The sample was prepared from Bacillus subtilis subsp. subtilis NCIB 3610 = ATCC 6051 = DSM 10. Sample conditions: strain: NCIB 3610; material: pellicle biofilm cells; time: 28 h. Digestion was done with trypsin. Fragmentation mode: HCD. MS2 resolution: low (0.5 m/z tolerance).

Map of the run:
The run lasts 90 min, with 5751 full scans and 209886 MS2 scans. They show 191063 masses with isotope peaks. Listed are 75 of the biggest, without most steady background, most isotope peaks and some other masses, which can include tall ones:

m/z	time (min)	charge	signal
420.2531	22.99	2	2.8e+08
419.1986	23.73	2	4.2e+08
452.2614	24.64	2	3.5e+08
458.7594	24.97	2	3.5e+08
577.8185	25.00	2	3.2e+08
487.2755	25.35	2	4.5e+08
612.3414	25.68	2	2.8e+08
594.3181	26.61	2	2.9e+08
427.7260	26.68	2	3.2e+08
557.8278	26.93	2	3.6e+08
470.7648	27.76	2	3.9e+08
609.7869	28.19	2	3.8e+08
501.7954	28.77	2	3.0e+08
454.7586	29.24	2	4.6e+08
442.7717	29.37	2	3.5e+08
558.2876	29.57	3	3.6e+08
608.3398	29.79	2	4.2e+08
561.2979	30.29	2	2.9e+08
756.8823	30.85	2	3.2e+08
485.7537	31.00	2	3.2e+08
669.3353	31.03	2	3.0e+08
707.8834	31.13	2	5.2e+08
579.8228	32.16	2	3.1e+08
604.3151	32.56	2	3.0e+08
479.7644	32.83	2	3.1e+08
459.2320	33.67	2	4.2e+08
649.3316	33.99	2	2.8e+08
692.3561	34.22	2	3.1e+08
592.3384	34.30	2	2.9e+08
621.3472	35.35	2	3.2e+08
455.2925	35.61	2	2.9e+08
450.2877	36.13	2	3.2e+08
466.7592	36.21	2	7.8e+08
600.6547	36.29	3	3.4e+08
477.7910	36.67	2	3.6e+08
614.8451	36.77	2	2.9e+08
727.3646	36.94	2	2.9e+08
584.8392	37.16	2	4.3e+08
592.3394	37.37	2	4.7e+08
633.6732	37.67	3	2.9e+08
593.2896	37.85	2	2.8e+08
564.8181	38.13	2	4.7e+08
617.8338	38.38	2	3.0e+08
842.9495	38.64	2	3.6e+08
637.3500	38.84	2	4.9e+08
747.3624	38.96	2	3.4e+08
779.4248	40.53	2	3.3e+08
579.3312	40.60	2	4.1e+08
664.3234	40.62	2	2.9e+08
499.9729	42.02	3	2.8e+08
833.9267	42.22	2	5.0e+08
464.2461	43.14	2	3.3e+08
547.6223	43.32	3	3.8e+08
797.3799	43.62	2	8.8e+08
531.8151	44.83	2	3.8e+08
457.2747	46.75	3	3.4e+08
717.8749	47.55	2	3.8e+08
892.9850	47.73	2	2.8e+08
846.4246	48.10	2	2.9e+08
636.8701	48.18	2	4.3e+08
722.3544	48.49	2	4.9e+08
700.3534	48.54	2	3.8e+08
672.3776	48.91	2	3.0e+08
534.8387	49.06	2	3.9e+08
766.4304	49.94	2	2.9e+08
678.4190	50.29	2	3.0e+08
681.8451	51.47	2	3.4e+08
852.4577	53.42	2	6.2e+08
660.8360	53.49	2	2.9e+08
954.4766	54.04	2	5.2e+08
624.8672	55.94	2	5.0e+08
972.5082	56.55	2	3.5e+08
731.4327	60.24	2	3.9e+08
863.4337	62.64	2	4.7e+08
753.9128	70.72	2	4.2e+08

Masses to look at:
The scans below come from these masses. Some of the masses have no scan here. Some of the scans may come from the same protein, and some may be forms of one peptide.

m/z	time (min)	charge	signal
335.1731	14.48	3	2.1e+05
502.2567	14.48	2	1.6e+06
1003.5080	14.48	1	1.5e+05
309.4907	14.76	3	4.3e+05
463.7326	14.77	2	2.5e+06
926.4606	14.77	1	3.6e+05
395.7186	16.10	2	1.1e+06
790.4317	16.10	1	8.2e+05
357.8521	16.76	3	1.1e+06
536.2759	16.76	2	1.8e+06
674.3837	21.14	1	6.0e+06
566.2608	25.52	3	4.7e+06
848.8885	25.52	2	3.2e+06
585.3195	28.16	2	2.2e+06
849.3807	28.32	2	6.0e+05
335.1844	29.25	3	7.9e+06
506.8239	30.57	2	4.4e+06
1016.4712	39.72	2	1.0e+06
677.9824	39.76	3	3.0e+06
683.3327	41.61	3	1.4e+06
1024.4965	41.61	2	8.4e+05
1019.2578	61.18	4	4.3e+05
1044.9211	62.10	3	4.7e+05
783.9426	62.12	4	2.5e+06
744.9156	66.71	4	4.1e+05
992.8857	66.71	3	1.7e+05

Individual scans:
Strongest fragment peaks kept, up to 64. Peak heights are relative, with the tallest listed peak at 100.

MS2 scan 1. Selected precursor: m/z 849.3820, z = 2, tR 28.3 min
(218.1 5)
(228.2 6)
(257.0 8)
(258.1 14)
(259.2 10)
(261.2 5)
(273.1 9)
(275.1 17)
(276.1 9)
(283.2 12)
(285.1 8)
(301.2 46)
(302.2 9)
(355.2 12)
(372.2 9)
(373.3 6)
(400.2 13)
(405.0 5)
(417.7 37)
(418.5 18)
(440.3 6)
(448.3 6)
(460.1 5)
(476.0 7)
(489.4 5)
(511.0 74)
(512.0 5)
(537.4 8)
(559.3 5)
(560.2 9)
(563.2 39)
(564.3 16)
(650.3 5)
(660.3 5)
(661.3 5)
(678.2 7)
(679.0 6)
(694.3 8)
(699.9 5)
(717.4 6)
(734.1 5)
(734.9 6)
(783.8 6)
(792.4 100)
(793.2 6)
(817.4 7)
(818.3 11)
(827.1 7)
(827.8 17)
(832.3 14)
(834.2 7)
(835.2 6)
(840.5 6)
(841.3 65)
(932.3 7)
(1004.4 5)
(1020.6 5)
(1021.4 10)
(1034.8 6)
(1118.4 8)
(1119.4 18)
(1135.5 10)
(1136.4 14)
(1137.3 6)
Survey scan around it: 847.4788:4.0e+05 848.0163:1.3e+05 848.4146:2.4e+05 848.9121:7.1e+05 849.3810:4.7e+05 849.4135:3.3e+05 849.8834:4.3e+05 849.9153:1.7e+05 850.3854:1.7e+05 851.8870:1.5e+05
Identified fragments:
y2: 276.1
y13^2: 792.4
b3: 301.2
b4: 400.2
y2-18: 258.1
y6-17: 817.4
y7-17: 932.3
b3-18: 283.2
a3: 273.1
a4: 372.2
a6: 650.3
y8^2 or b9^2: 511.0
b5 or y4: 563.2
y9 or b10: 1135.5
prec-18^2: 840.5
prec-17^2: 841.3
ID: NGQ[+0.9840]VYDADRDTWTR, probability 20%; alternatively N[+0.9840]GQVYDADRDTWTR, probability 20%; alternatively another sequence or form, probability 60%
Positional isomers that this scan does not fully resolve.
From: Fe(3+)-citrate-binding protein YfmC (yfmC, O34348), if the peptide is right

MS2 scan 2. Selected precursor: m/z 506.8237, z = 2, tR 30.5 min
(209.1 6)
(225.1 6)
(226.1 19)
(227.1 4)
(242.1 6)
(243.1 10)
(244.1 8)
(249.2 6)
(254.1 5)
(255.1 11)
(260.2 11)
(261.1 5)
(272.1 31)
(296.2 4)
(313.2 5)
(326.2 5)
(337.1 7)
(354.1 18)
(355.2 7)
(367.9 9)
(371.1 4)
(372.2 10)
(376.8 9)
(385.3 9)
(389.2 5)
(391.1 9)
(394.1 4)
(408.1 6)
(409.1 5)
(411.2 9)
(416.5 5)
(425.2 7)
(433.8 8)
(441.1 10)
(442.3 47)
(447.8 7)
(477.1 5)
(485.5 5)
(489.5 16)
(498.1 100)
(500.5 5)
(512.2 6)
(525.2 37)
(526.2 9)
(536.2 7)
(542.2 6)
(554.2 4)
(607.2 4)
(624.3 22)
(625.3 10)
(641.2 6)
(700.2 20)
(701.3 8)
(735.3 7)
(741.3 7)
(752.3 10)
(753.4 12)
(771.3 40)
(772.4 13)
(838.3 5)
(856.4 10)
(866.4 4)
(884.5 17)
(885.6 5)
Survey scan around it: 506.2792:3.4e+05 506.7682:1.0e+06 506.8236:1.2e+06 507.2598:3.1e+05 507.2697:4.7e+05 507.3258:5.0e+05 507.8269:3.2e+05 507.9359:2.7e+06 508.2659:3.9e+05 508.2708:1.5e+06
Identified fragments:
y2: 260.2
y3: 389.2
y6: 700.2
y7: 771.3
y8: 884.5
b3: 313.2
b6: 624.3
b7: 753.4
y3-18: 371.1
y3-17: 372.2
b2-17: 225.1
b3-17: 296.2
b6-17: 607.2
b7-18: 735.3
b8^2 or y8-18^2: 433.8
prec-18^2: 498.1
b6 isotope: 625.3
y6 isotope: 701.3
y7 isotope: 772.4
y8 isotope: 885.6
ID: KIAPTIELK, probability 99%
From: Fe(3+)-citrate-binding protein YfmC (yfmC, O34348)

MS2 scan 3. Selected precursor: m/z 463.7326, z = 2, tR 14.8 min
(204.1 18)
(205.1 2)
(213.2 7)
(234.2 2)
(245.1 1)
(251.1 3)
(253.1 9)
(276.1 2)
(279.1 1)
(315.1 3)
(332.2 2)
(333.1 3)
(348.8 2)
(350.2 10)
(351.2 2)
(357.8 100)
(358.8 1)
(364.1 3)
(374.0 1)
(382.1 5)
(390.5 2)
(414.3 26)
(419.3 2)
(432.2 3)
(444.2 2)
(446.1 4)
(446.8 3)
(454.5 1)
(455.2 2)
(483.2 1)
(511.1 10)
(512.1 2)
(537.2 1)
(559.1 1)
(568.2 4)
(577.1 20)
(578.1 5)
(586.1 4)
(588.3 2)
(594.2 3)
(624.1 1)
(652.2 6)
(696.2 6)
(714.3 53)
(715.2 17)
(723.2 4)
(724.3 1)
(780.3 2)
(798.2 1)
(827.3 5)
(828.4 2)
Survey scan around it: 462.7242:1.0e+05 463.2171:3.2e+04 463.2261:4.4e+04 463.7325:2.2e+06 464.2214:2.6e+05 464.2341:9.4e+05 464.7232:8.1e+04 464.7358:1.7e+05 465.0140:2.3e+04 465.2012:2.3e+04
Identified fragments:
y2: 204.1
y3: 333.1
y5: 577.1
y6: 714.3
y6^2: 357.8
y7: 827.3
y7^2: 414.3
b2: 213.2
b3: 350.2
b5: 594.2
b6: 723.2
b7: 780.3
y3-18: 315.1
y4-18: 444.2
y6-18: 696.2
b3 isotope: 351.2
y5 isotope: 578.1
y6 isotope: 715.2
b6 isotope: 724.3
y7 isotope: 828.4
ID: VIHDEEGK, probability 99%
From: Fe(3+)-citrate-binding protein YfmC (yfmC, O34348)

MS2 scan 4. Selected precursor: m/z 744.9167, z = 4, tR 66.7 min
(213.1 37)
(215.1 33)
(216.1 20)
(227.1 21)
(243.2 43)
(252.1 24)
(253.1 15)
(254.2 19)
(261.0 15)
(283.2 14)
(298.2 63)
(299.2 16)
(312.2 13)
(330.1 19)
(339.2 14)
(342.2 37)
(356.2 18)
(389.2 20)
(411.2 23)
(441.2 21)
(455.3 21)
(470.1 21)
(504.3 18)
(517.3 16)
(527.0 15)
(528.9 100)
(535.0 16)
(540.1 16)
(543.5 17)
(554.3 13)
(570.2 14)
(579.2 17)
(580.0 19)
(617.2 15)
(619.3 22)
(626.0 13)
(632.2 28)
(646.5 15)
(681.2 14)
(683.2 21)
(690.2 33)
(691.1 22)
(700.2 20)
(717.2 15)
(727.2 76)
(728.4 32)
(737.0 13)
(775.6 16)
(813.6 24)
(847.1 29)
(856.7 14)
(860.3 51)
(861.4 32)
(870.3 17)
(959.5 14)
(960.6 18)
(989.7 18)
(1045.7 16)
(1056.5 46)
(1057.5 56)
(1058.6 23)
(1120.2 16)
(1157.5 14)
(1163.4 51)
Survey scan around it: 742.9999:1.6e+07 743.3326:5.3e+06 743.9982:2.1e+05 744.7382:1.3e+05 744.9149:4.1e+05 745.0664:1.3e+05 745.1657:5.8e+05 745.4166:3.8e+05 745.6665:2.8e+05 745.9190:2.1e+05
Identified fragments:
y3: 389.2
y4: 504.3
y5: 619.3
y6: 690.2
y8: 860.3
y9: 959.5
y10: 1056.5
y10^2: 528.9
y11: 1157.5
y20^2: 1045.7
y22^3: 775.6
b3: 298.2
b4: 411.2
b5: 540.1
y8 isotope: 861.4
ID: VVVLELSFLDAVHNLGITPVGIADDNKK, probability 90%
From: Fe(3+)-citrate-binding protein YfmC (yfmC, O34348)

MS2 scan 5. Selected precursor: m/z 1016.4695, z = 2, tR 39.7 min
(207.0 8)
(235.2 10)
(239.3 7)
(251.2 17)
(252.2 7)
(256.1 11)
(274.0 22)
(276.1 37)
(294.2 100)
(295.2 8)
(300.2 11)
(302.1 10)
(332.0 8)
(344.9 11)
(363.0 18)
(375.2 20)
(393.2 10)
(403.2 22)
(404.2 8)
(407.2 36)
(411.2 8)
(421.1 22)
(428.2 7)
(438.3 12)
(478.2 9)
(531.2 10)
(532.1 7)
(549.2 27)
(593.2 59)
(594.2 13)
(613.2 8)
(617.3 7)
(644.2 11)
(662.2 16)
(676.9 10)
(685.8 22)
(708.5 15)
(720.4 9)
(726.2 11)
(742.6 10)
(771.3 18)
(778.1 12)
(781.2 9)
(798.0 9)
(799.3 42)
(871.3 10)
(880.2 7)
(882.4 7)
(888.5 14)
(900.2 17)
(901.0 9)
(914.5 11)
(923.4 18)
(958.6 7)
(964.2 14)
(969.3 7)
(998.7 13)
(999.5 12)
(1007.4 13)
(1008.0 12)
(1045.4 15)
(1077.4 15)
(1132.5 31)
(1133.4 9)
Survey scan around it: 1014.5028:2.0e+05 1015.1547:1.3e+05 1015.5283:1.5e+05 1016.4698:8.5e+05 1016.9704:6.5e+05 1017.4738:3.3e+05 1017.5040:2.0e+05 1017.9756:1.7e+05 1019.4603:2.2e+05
Identified fragments:
y2: 294.2
y3: 407.2
y5: 593.2
y6: 708.5
y7: 871.3
y8: 958.6
y9: 1045.4
y10: 1132.5
y11^2: 617.3
y12^2: 685.8
y13^2: 742.6
y15^2: 880.2
y16^2: 923.4
b3: 274.0
b4: 421.1
b5: 549.2
b6: 662.2
b7: 799.3
b13^2: 720.4
y2-18: 276.1
b3-18: 256.1
b4-18: 403.2
b5-18: 531.2
b6-18: 644.2
b7-18: 781.2
b8-18: 882.4
b9-18: 969.3
a4: 393.2
a7: 771.3
prec-18^2: 1007.4
b4-18 isotope: 404.2
y5 isotope: 594.2
y10 isotope: 1133.4
ID: ADSFQLHTSSSYDGEIFK, probability 99%
From: Fe(3+)-citrate-binding protein YfmC (yfmC, O34348)

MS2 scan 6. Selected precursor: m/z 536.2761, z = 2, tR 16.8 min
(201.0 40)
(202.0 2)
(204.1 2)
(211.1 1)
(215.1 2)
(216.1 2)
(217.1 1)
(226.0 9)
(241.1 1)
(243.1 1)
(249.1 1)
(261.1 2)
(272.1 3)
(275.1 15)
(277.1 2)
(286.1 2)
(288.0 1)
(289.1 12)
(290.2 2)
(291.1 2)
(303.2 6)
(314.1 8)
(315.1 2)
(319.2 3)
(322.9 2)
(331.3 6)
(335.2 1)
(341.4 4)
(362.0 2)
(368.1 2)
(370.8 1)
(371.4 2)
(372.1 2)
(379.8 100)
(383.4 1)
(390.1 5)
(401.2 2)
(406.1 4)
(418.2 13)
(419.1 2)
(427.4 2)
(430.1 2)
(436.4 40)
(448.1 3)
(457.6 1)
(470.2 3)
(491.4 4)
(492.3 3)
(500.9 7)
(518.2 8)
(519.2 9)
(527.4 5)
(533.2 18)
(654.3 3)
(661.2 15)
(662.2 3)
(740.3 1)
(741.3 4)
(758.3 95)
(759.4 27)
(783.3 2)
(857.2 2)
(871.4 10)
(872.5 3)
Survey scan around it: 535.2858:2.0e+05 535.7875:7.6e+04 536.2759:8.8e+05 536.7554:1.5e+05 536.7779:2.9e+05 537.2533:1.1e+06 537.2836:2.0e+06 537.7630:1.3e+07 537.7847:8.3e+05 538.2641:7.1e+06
Identified fragments:
y2: 289.1
y3: 418.2
y4: 533.2
y5: 661.2
y5^2: 331.3
y6: 758.3
y6^2: 379.8
y7: 871.4
y7^2: 436.4
y8^2: 500.9
b2: 201.0
b3: 314.1
b6: 654.3
b7: 783.3
y2-17: 272.1
y6-17: 741.3
y3 isotope: 419.1
y5 isotope: 662.2
y6 isotope: 759.4
y7 isotope: 872.5
ID: AELPKDENR, probability 99%
From: Fe(3+)-citrate-binding protein YfmC (yfmC, O34348)

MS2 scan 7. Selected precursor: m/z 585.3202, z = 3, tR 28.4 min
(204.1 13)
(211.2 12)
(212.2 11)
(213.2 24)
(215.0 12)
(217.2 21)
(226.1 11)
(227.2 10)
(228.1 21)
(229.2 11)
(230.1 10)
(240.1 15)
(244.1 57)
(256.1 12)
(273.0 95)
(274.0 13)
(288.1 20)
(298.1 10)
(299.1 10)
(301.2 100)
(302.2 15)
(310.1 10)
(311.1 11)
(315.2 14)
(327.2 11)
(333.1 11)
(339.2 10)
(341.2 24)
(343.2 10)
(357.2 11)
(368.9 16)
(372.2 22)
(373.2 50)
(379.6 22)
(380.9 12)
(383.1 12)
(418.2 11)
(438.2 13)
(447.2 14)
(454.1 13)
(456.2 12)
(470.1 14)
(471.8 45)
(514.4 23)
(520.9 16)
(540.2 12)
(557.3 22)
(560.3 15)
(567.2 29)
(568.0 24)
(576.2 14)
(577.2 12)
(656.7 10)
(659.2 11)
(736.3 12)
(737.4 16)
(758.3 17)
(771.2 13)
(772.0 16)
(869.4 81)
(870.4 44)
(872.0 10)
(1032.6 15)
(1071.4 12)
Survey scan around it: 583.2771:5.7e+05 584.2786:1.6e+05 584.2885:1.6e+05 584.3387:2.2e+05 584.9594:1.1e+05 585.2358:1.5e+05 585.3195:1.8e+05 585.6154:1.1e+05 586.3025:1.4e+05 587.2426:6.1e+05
Identified fragments:
y3: 418.2
y6: 758.3
y9: 1071.4
b2: 213.2
b3: 327.2
ID: VINDLKAELPKDENR, probability 90%
From: Fe(3+)-citrate-binding protein YfmC (yfmC, O34348)

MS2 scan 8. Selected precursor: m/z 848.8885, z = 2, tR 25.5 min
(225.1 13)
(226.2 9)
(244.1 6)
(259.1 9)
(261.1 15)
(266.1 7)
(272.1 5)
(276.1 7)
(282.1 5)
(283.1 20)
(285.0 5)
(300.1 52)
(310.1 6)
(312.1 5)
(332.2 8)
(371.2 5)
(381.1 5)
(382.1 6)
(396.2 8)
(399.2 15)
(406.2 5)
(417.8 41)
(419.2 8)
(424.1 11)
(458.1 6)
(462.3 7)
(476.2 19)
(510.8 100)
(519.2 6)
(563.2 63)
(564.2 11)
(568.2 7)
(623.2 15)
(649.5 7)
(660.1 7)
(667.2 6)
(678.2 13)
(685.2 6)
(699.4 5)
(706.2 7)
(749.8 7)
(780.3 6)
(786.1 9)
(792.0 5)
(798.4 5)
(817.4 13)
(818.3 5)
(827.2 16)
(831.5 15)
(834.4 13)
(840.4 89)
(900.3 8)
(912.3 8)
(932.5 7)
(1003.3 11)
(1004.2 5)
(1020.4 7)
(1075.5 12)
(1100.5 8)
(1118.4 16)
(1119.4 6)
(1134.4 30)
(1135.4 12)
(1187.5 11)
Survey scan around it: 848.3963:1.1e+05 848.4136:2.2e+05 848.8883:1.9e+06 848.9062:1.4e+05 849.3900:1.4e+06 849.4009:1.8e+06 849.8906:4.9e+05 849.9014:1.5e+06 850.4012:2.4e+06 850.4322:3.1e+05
Identified fragments:
y2: 276.1
y3: 462.3
y4: 563.2
y5: 678.2
y6: 834.4
y8: 1020.4
y8^2: 510.8
y9: 1135.4
y11^2: 699.4
b3: 300.1
b4: 399.2
b10: 1134.4
y2-17: 259.1
y7-17: 932.5
y8-17: 1003.3
y9-17: 1118.4
b3-18: 282.1
b3-17: 283.1
b4-18: 381.1
b4-17: 382.1
b6-17: 660.1
a3: 272.1
a4: 371.2
y4 isotope: 564.2
y8-17 isotope: 1004.2
y9-17 isotope: 1119.4
ID: NGQVYDADRDTWTR, probability 99%
From: Fe(3+)-citrate-binding protein YfmC (yfmC, O34348)

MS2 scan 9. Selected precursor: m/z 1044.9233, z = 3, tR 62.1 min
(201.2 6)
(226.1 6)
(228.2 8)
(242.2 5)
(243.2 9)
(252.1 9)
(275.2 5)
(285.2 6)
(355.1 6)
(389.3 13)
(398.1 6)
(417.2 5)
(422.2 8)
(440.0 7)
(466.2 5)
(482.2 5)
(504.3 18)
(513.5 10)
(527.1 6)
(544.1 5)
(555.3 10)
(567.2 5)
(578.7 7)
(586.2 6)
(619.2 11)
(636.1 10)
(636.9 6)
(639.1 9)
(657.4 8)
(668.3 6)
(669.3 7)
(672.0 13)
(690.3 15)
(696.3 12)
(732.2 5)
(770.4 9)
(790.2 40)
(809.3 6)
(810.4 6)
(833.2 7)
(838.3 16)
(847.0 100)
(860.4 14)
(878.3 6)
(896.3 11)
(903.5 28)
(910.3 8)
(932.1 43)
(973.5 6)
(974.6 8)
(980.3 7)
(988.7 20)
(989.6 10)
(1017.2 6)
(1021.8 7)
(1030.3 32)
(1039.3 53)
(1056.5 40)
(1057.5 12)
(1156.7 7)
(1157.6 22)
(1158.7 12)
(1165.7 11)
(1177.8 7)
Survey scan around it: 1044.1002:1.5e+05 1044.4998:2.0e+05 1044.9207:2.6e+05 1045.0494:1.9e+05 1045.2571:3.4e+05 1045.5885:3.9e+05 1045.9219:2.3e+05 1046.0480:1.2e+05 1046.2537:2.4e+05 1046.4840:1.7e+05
Compared with scan 4, the neutral mass is about 156.11 Da heavier. Shared peaks include scan 4's y3, y4, y5, y6, y8, y10 and y11. Shifted by that mass: scan 4's b4 to 567.2 (b5 here), b5 to 696.3 (b6 here).
Identified fragments:
y2: 275.2
y3: 389.3
y4: 504.3
y5: 619.2
y6: 690.3
y8: 860.4
y10: 1056.5
y11: 1157.6
b3: 355.1
b5: 567.2
b6: 696.3
b10: 1156.7
b12^2: 672.0
b14^2: 790.2
b16^2: 903.5
b18^2: 988.7
b22^2: 1165.7
b19-18^2: 1030.3
a2: 228.2
y12^2 or b11^2: 636.1
y17^2 or b8: 896.3
y10 isotope: 1057.5
y11 isotope: 1158.7
ID: RVVVLELSFLDAVHNLGITPVGIADDNKK, probability 99%
From: Fe(3+)-citrate-binding protein YfmC (yfmC, O34348)

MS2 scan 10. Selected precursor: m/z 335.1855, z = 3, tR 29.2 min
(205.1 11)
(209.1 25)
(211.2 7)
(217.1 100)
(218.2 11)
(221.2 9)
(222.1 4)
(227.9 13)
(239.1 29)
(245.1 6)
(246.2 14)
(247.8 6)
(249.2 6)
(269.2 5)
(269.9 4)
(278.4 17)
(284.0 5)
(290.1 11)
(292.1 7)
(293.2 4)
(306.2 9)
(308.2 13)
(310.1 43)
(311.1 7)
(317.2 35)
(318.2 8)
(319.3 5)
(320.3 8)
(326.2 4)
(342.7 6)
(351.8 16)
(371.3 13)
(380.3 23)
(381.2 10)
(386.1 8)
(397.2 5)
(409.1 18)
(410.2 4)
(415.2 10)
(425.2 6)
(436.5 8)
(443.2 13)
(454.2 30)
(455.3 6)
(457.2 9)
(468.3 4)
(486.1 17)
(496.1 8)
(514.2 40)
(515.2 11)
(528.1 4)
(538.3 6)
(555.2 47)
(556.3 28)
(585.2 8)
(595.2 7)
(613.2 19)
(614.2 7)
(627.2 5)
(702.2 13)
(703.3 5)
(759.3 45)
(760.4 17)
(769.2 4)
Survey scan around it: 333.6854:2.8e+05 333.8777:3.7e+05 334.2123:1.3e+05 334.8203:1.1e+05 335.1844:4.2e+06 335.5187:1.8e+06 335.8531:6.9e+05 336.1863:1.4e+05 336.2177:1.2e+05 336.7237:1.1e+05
Identified fragments:
y2: 246.2
y3: 317.2
y4: 454.2
y4^2: 227.9
y5: 555.2
y5^2: 278.4
y6: 702.2
y6^2: 351.8
y7: 759.3
y7^2: 380.3
b2: 245.1
a2: 217.1
y4 isotope: 455.3
y6 isotope: 703.3
y7 isotope: 760.4
ID: MLGFTHAVK, probability 99%
From: Fe(3+)-citrate-binding protein YfmC (yfmC, O34348)

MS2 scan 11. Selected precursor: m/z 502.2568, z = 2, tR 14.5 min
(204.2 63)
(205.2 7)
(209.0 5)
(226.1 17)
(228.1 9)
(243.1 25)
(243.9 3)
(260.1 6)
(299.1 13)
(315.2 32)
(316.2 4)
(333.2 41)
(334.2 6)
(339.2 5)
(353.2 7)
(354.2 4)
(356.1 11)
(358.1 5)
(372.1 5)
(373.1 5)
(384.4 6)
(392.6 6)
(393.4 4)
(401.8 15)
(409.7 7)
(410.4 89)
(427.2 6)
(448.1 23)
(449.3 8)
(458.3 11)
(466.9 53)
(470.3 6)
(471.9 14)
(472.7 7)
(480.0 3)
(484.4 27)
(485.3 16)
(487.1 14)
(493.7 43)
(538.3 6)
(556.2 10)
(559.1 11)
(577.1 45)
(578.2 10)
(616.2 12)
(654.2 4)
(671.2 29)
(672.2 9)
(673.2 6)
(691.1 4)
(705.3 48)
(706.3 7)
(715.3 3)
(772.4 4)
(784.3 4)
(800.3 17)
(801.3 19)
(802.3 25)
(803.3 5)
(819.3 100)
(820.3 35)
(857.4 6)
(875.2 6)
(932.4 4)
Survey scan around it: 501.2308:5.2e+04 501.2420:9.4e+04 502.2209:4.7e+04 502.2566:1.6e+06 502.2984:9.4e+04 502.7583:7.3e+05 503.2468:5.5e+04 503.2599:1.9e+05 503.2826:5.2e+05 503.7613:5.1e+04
Identified fragments:
y2: 204.2
y3: 333.2
y4: 448.1
y5: 577.1
y6: 705.3
y6^2: 353.2
y7: 819.3
y7^2: 410.4
y8: 932.4
y8^2: 466.9
b3: 299.1
b4: 427.2
b5: 556.2
b6: 671.2
b7: 800.3
b8: 857.4
y7-18: 801.3
y7-17: 802.3
b5-18: 538.3
b6-17: 654.2
a7: 772.4
prec-18^2: 493.7
y4 isotope: 449.3
y5 isotope: 578.2
b6 isotope: 672.2
y6 isotope: 706.3
y7-17 isotope: 803.3
y7 isotope: 820.3
ID: ALNKEDEGK, probability 99%
From: Fe(3+)-citrate-binding protein YfmC (yfmC, O34348)

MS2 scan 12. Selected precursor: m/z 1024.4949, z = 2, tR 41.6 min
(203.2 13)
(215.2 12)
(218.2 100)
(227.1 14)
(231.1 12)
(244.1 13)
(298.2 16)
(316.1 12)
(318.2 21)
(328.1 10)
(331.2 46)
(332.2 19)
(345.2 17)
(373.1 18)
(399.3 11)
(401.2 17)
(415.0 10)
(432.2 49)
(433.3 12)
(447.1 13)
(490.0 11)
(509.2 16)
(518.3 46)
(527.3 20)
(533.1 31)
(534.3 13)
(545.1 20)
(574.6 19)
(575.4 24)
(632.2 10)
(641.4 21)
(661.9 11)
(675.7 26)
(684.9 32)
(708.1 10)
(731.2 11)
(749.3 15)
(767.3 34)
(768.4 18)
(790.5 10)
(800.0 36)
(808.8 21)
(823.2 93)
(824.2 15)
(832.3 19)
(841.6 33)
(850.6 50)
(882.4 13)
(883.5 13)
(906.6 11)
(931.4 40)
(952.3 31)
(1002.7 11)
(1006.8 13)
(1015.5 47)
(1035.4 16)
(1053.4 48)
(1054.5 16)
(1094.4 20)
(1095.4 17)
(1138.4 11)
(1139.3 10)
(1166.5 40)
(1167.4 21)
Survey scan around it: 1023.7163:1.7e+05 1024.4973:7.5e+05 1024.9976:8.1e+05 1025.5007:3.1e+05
Identified fragments:
y2: 218.2
y3: 331.2
y4: 432.2
y5: 533.1
y7: 767.3
y8: 882.4
b2: 244.1
b3: 373.1
b5: 545.1
b7: 823.2
b8: 952.3
b9: 1053.4
b10: 1166.5
b11^2: 641.4
b12^2: 684.9
b2-17: 227.1
b9-18: 1035.4
a3: 345.2
b5-18 or b9^2: 527.3
prec-18^2: 1015.5
y4 isotope: 433.3
y7 isotope: 768.4
b7 isotope: 824.2
b9 isotope: 1054.5
b10 isotope: 1167.4
ID: SREATYDETIDSFTTIAK, probability 99%
From: Fe(3+)-citrate-binding protein YfmC (yfmC, O34348)

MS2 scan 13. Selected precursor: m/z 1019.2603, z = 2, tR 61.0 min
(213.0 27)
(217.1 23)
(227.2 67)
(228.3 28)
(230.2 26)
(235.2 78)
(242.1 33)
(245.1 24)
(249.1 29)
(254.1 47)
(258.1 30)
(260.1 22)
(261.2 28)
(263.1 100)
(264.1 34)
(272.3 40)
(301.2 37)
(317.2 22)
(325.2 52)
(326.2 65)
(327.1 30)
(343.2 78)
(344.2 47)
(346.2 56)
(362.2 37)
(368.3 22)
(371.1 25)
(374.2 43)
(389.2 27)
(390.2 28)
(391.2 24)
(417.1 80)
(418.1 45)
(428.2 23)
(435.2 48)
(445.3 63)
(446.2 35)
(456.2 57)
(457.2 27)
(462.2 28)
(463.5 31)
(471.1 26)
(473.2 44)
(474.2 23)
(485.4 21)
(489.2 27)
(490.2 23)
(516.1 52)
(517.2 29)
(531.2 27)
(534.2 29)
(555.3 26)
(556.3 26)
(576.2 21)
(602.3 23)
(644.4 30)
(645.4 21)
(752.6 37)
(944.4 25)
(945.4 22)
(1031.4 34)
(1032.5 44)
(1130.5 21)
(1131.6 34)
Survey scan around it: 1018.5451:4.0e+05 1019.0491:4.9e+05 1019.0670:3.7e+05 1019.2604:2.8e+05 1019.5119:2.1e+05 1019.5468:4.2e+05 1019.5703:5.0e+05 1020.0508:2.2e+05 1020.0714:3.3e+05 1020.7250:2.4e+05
Identified fragments: none made
ID: no peptide assigned

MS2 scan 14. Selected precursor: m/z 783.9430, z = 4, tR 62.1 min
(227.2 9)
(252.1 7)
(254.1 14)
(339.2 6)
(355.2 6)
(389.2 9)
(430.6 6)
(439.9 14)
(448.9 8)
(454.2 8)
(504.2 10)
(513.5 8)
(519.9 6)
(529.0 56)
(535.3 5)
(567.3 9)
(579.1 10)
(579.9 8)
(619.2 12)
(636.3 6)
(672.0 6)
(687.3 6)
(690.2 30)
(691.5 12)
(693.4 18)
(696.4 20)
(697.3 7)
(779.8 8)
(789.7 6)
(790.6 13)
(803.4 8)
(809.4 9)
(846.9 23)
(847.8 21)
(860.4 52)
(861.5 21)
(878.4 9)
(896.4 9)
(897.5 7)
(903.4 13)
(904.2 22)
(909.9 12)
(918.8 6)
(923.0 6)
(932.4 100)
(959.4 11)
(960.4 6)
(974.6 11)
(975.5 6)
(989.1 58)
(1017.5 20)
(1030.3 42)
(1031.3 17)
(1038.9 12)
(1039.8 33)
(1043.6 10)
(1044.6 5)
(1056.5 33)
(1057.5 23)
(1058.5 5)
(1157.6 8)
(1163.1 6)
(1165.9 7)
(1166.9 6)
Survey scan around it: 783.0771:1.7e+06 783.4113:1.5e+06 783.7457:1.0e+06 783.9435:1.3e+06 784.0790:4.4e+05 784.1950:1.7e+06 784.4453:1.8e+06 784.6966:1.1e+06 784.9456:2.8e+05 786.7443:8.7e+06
Same neutral mass as scan 9, in a different charge state and at about the same time. The peaks in common include scan 9's b16^2, y3, y4, y5, y6, y8, y10 and y11.
Identified fragments:
y3: 389.2
y4: 504.2
y5: 619.2
y6: 690.2
y7: 803.4
y8: 860.4
y8^2: 430.6
y9: 959.4
y10: 1056.5
y10^2: 529.0
y11: 1157.6
y19^2: 989.1
y22^2: 1163.1
b3: 355.2
b4: 454.2
b5: 567.3
b6: 696.4
b7: 809.4
b8^2: 448.9
b9: 1043.6
b12^2: 672.0
b16^2: 903.4
b17^2: 932.4
b19^2: 1038.9
b8-18: 878.4
b10^2 or y11^2: 579.1
b15^2 or y16^2: 846.9
b8 or y17^2: 896.4
b6 isotope: 697.3
y8 isotope: 861.5
y9 isotope: 960.4
b9 isotope: 1044.6
y10 isotope: 1057.5
ID: RVVVLELSFLDAVHNLGITPVGIADDNKK, probability 99%
From: Fe(3+)-citrate-binding protein YfmC (yfmC, O34348)

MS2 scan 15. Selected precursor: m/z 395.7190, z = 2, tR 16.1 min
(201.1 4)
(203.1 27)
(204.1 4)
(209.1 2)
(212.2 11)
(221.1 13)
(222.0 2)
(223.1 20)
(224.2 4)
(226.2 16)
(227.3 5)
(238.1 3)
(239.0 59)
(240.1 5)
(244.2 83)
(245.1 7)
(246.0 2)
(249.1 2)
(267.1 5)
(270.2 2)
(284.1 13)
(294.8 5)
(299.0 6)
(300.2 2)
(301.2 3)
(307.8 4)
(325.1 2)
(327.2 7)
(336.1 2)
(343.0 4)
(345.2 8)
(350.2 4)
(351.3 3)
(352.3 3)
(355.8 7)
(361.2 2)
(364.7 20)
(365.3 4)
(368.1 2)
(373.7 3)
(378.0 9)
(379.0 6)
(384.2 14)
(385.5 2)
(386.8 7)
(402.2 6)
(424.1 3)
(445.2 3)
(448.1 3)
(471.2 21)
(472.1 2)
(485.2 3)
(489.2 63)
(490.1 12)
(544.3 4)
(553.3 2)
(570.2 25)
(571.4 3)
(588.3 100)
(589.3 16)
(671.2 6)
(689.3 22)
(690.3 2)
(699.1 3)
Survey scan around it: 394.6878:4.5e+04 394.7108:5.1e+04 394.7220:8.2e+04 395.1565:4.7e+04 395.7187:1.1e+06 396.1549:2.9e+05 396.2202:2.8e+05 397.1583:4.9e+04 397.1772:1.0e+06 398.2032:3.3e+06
Identified fragments:
y2: 244.2
y3: 345.2
y4: 402.2
y5: 489.2
y6: 588.3
y7: 689.3
b2: 203.1
y2-18: 226.2
y3-18: 327.2
y4-18: 384.2
y5-18: 471.2
y6-18: 570.2
b3-18: 284.1
y5-18 isotope: 472.1
y5 isotope: 490.1
y6 isotope: 589.3
y7 isotope: 690.3
ID: TTVSGTPK, probability 99%
From: Fe(3+)-citrate-binding protein YfmC (yfmC, O34348)

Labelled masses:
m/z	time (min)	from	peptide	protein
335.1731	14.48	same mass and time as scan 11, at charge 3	ALNKEDEGK	yfmC
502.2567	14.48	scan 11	ALNKEDEGK	yfmC
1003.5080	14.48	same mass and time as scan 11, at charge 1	ALNKEDEGK	yfmC
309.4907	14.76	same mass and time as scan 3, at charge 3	VIHDEEGK	yfmC
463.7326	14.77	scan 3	VIHDEEGK	yfmC
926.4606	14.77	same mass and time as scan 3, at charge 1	VIHDEEGK	yfmC
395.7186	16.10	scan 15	TTVSGTPK	yfmC
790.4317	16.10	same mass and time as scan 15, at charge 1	TTVSGTPK	yfmC
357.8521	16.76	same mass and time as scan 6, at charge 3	AELPKDENR	yfmC
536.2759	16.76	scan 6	AELPKDENR	yfmC
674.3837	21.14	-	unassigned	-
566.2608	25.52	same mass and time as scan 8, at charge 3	NGQVYDADRDTWTR	yfmC
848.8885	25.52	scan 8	NGQVYDADRDTWTR	yfmC
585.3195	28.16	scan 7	VINDLKAELPKDENR	yfmC
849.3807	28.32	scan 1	NGQ[+0.9840]VYDADRDTWTR (only a guess)	yfmC, if the peptide is right
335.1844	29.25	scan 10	MLGFTHAVK	yfmC
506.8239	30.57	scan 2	KIAPTIELK	yfmC
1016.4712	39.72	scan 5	ADSFQLHTSSSYDGEIFK	yfmC
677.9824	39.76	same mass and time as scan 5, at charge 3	ADSFQLHTSSSYDGEIFK	yfmC
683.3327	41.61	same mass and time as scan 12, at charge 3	SREATYDETIDSFTTIAK	yfmC
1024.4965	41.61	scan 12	SREATYDETIDSFTTIAK	yfmC
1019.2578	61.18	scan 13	unassigned	-
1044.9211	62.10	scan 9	RVVVLELSFLDAVHNLGITPVGIADDNKK	yfmC
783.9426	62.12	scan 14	RVVVLELSFLDAVHNLGITPVGIADDNKK	yfmC
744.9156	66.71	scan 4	VVVLELSFLDAVHNLGITPVGIADDNKK	yfmC
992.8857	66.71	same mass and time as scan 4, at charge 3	VVVLELSFLDAVHNLGITPVGIADDNKK	yfmC

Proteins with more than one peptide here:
- Scans 2, 3, 4, 5, 6, 7, 8, 9, 10, 11, 12, 14 and 15: 12 peptides of Fe(3+)-citrate-binding protein YfmC (yfmC, O34348). These scans cover residues 44-88, 139-174, 183-197, 206-232 and 281-294 of its 315 residues. Scan 1 may belong here too.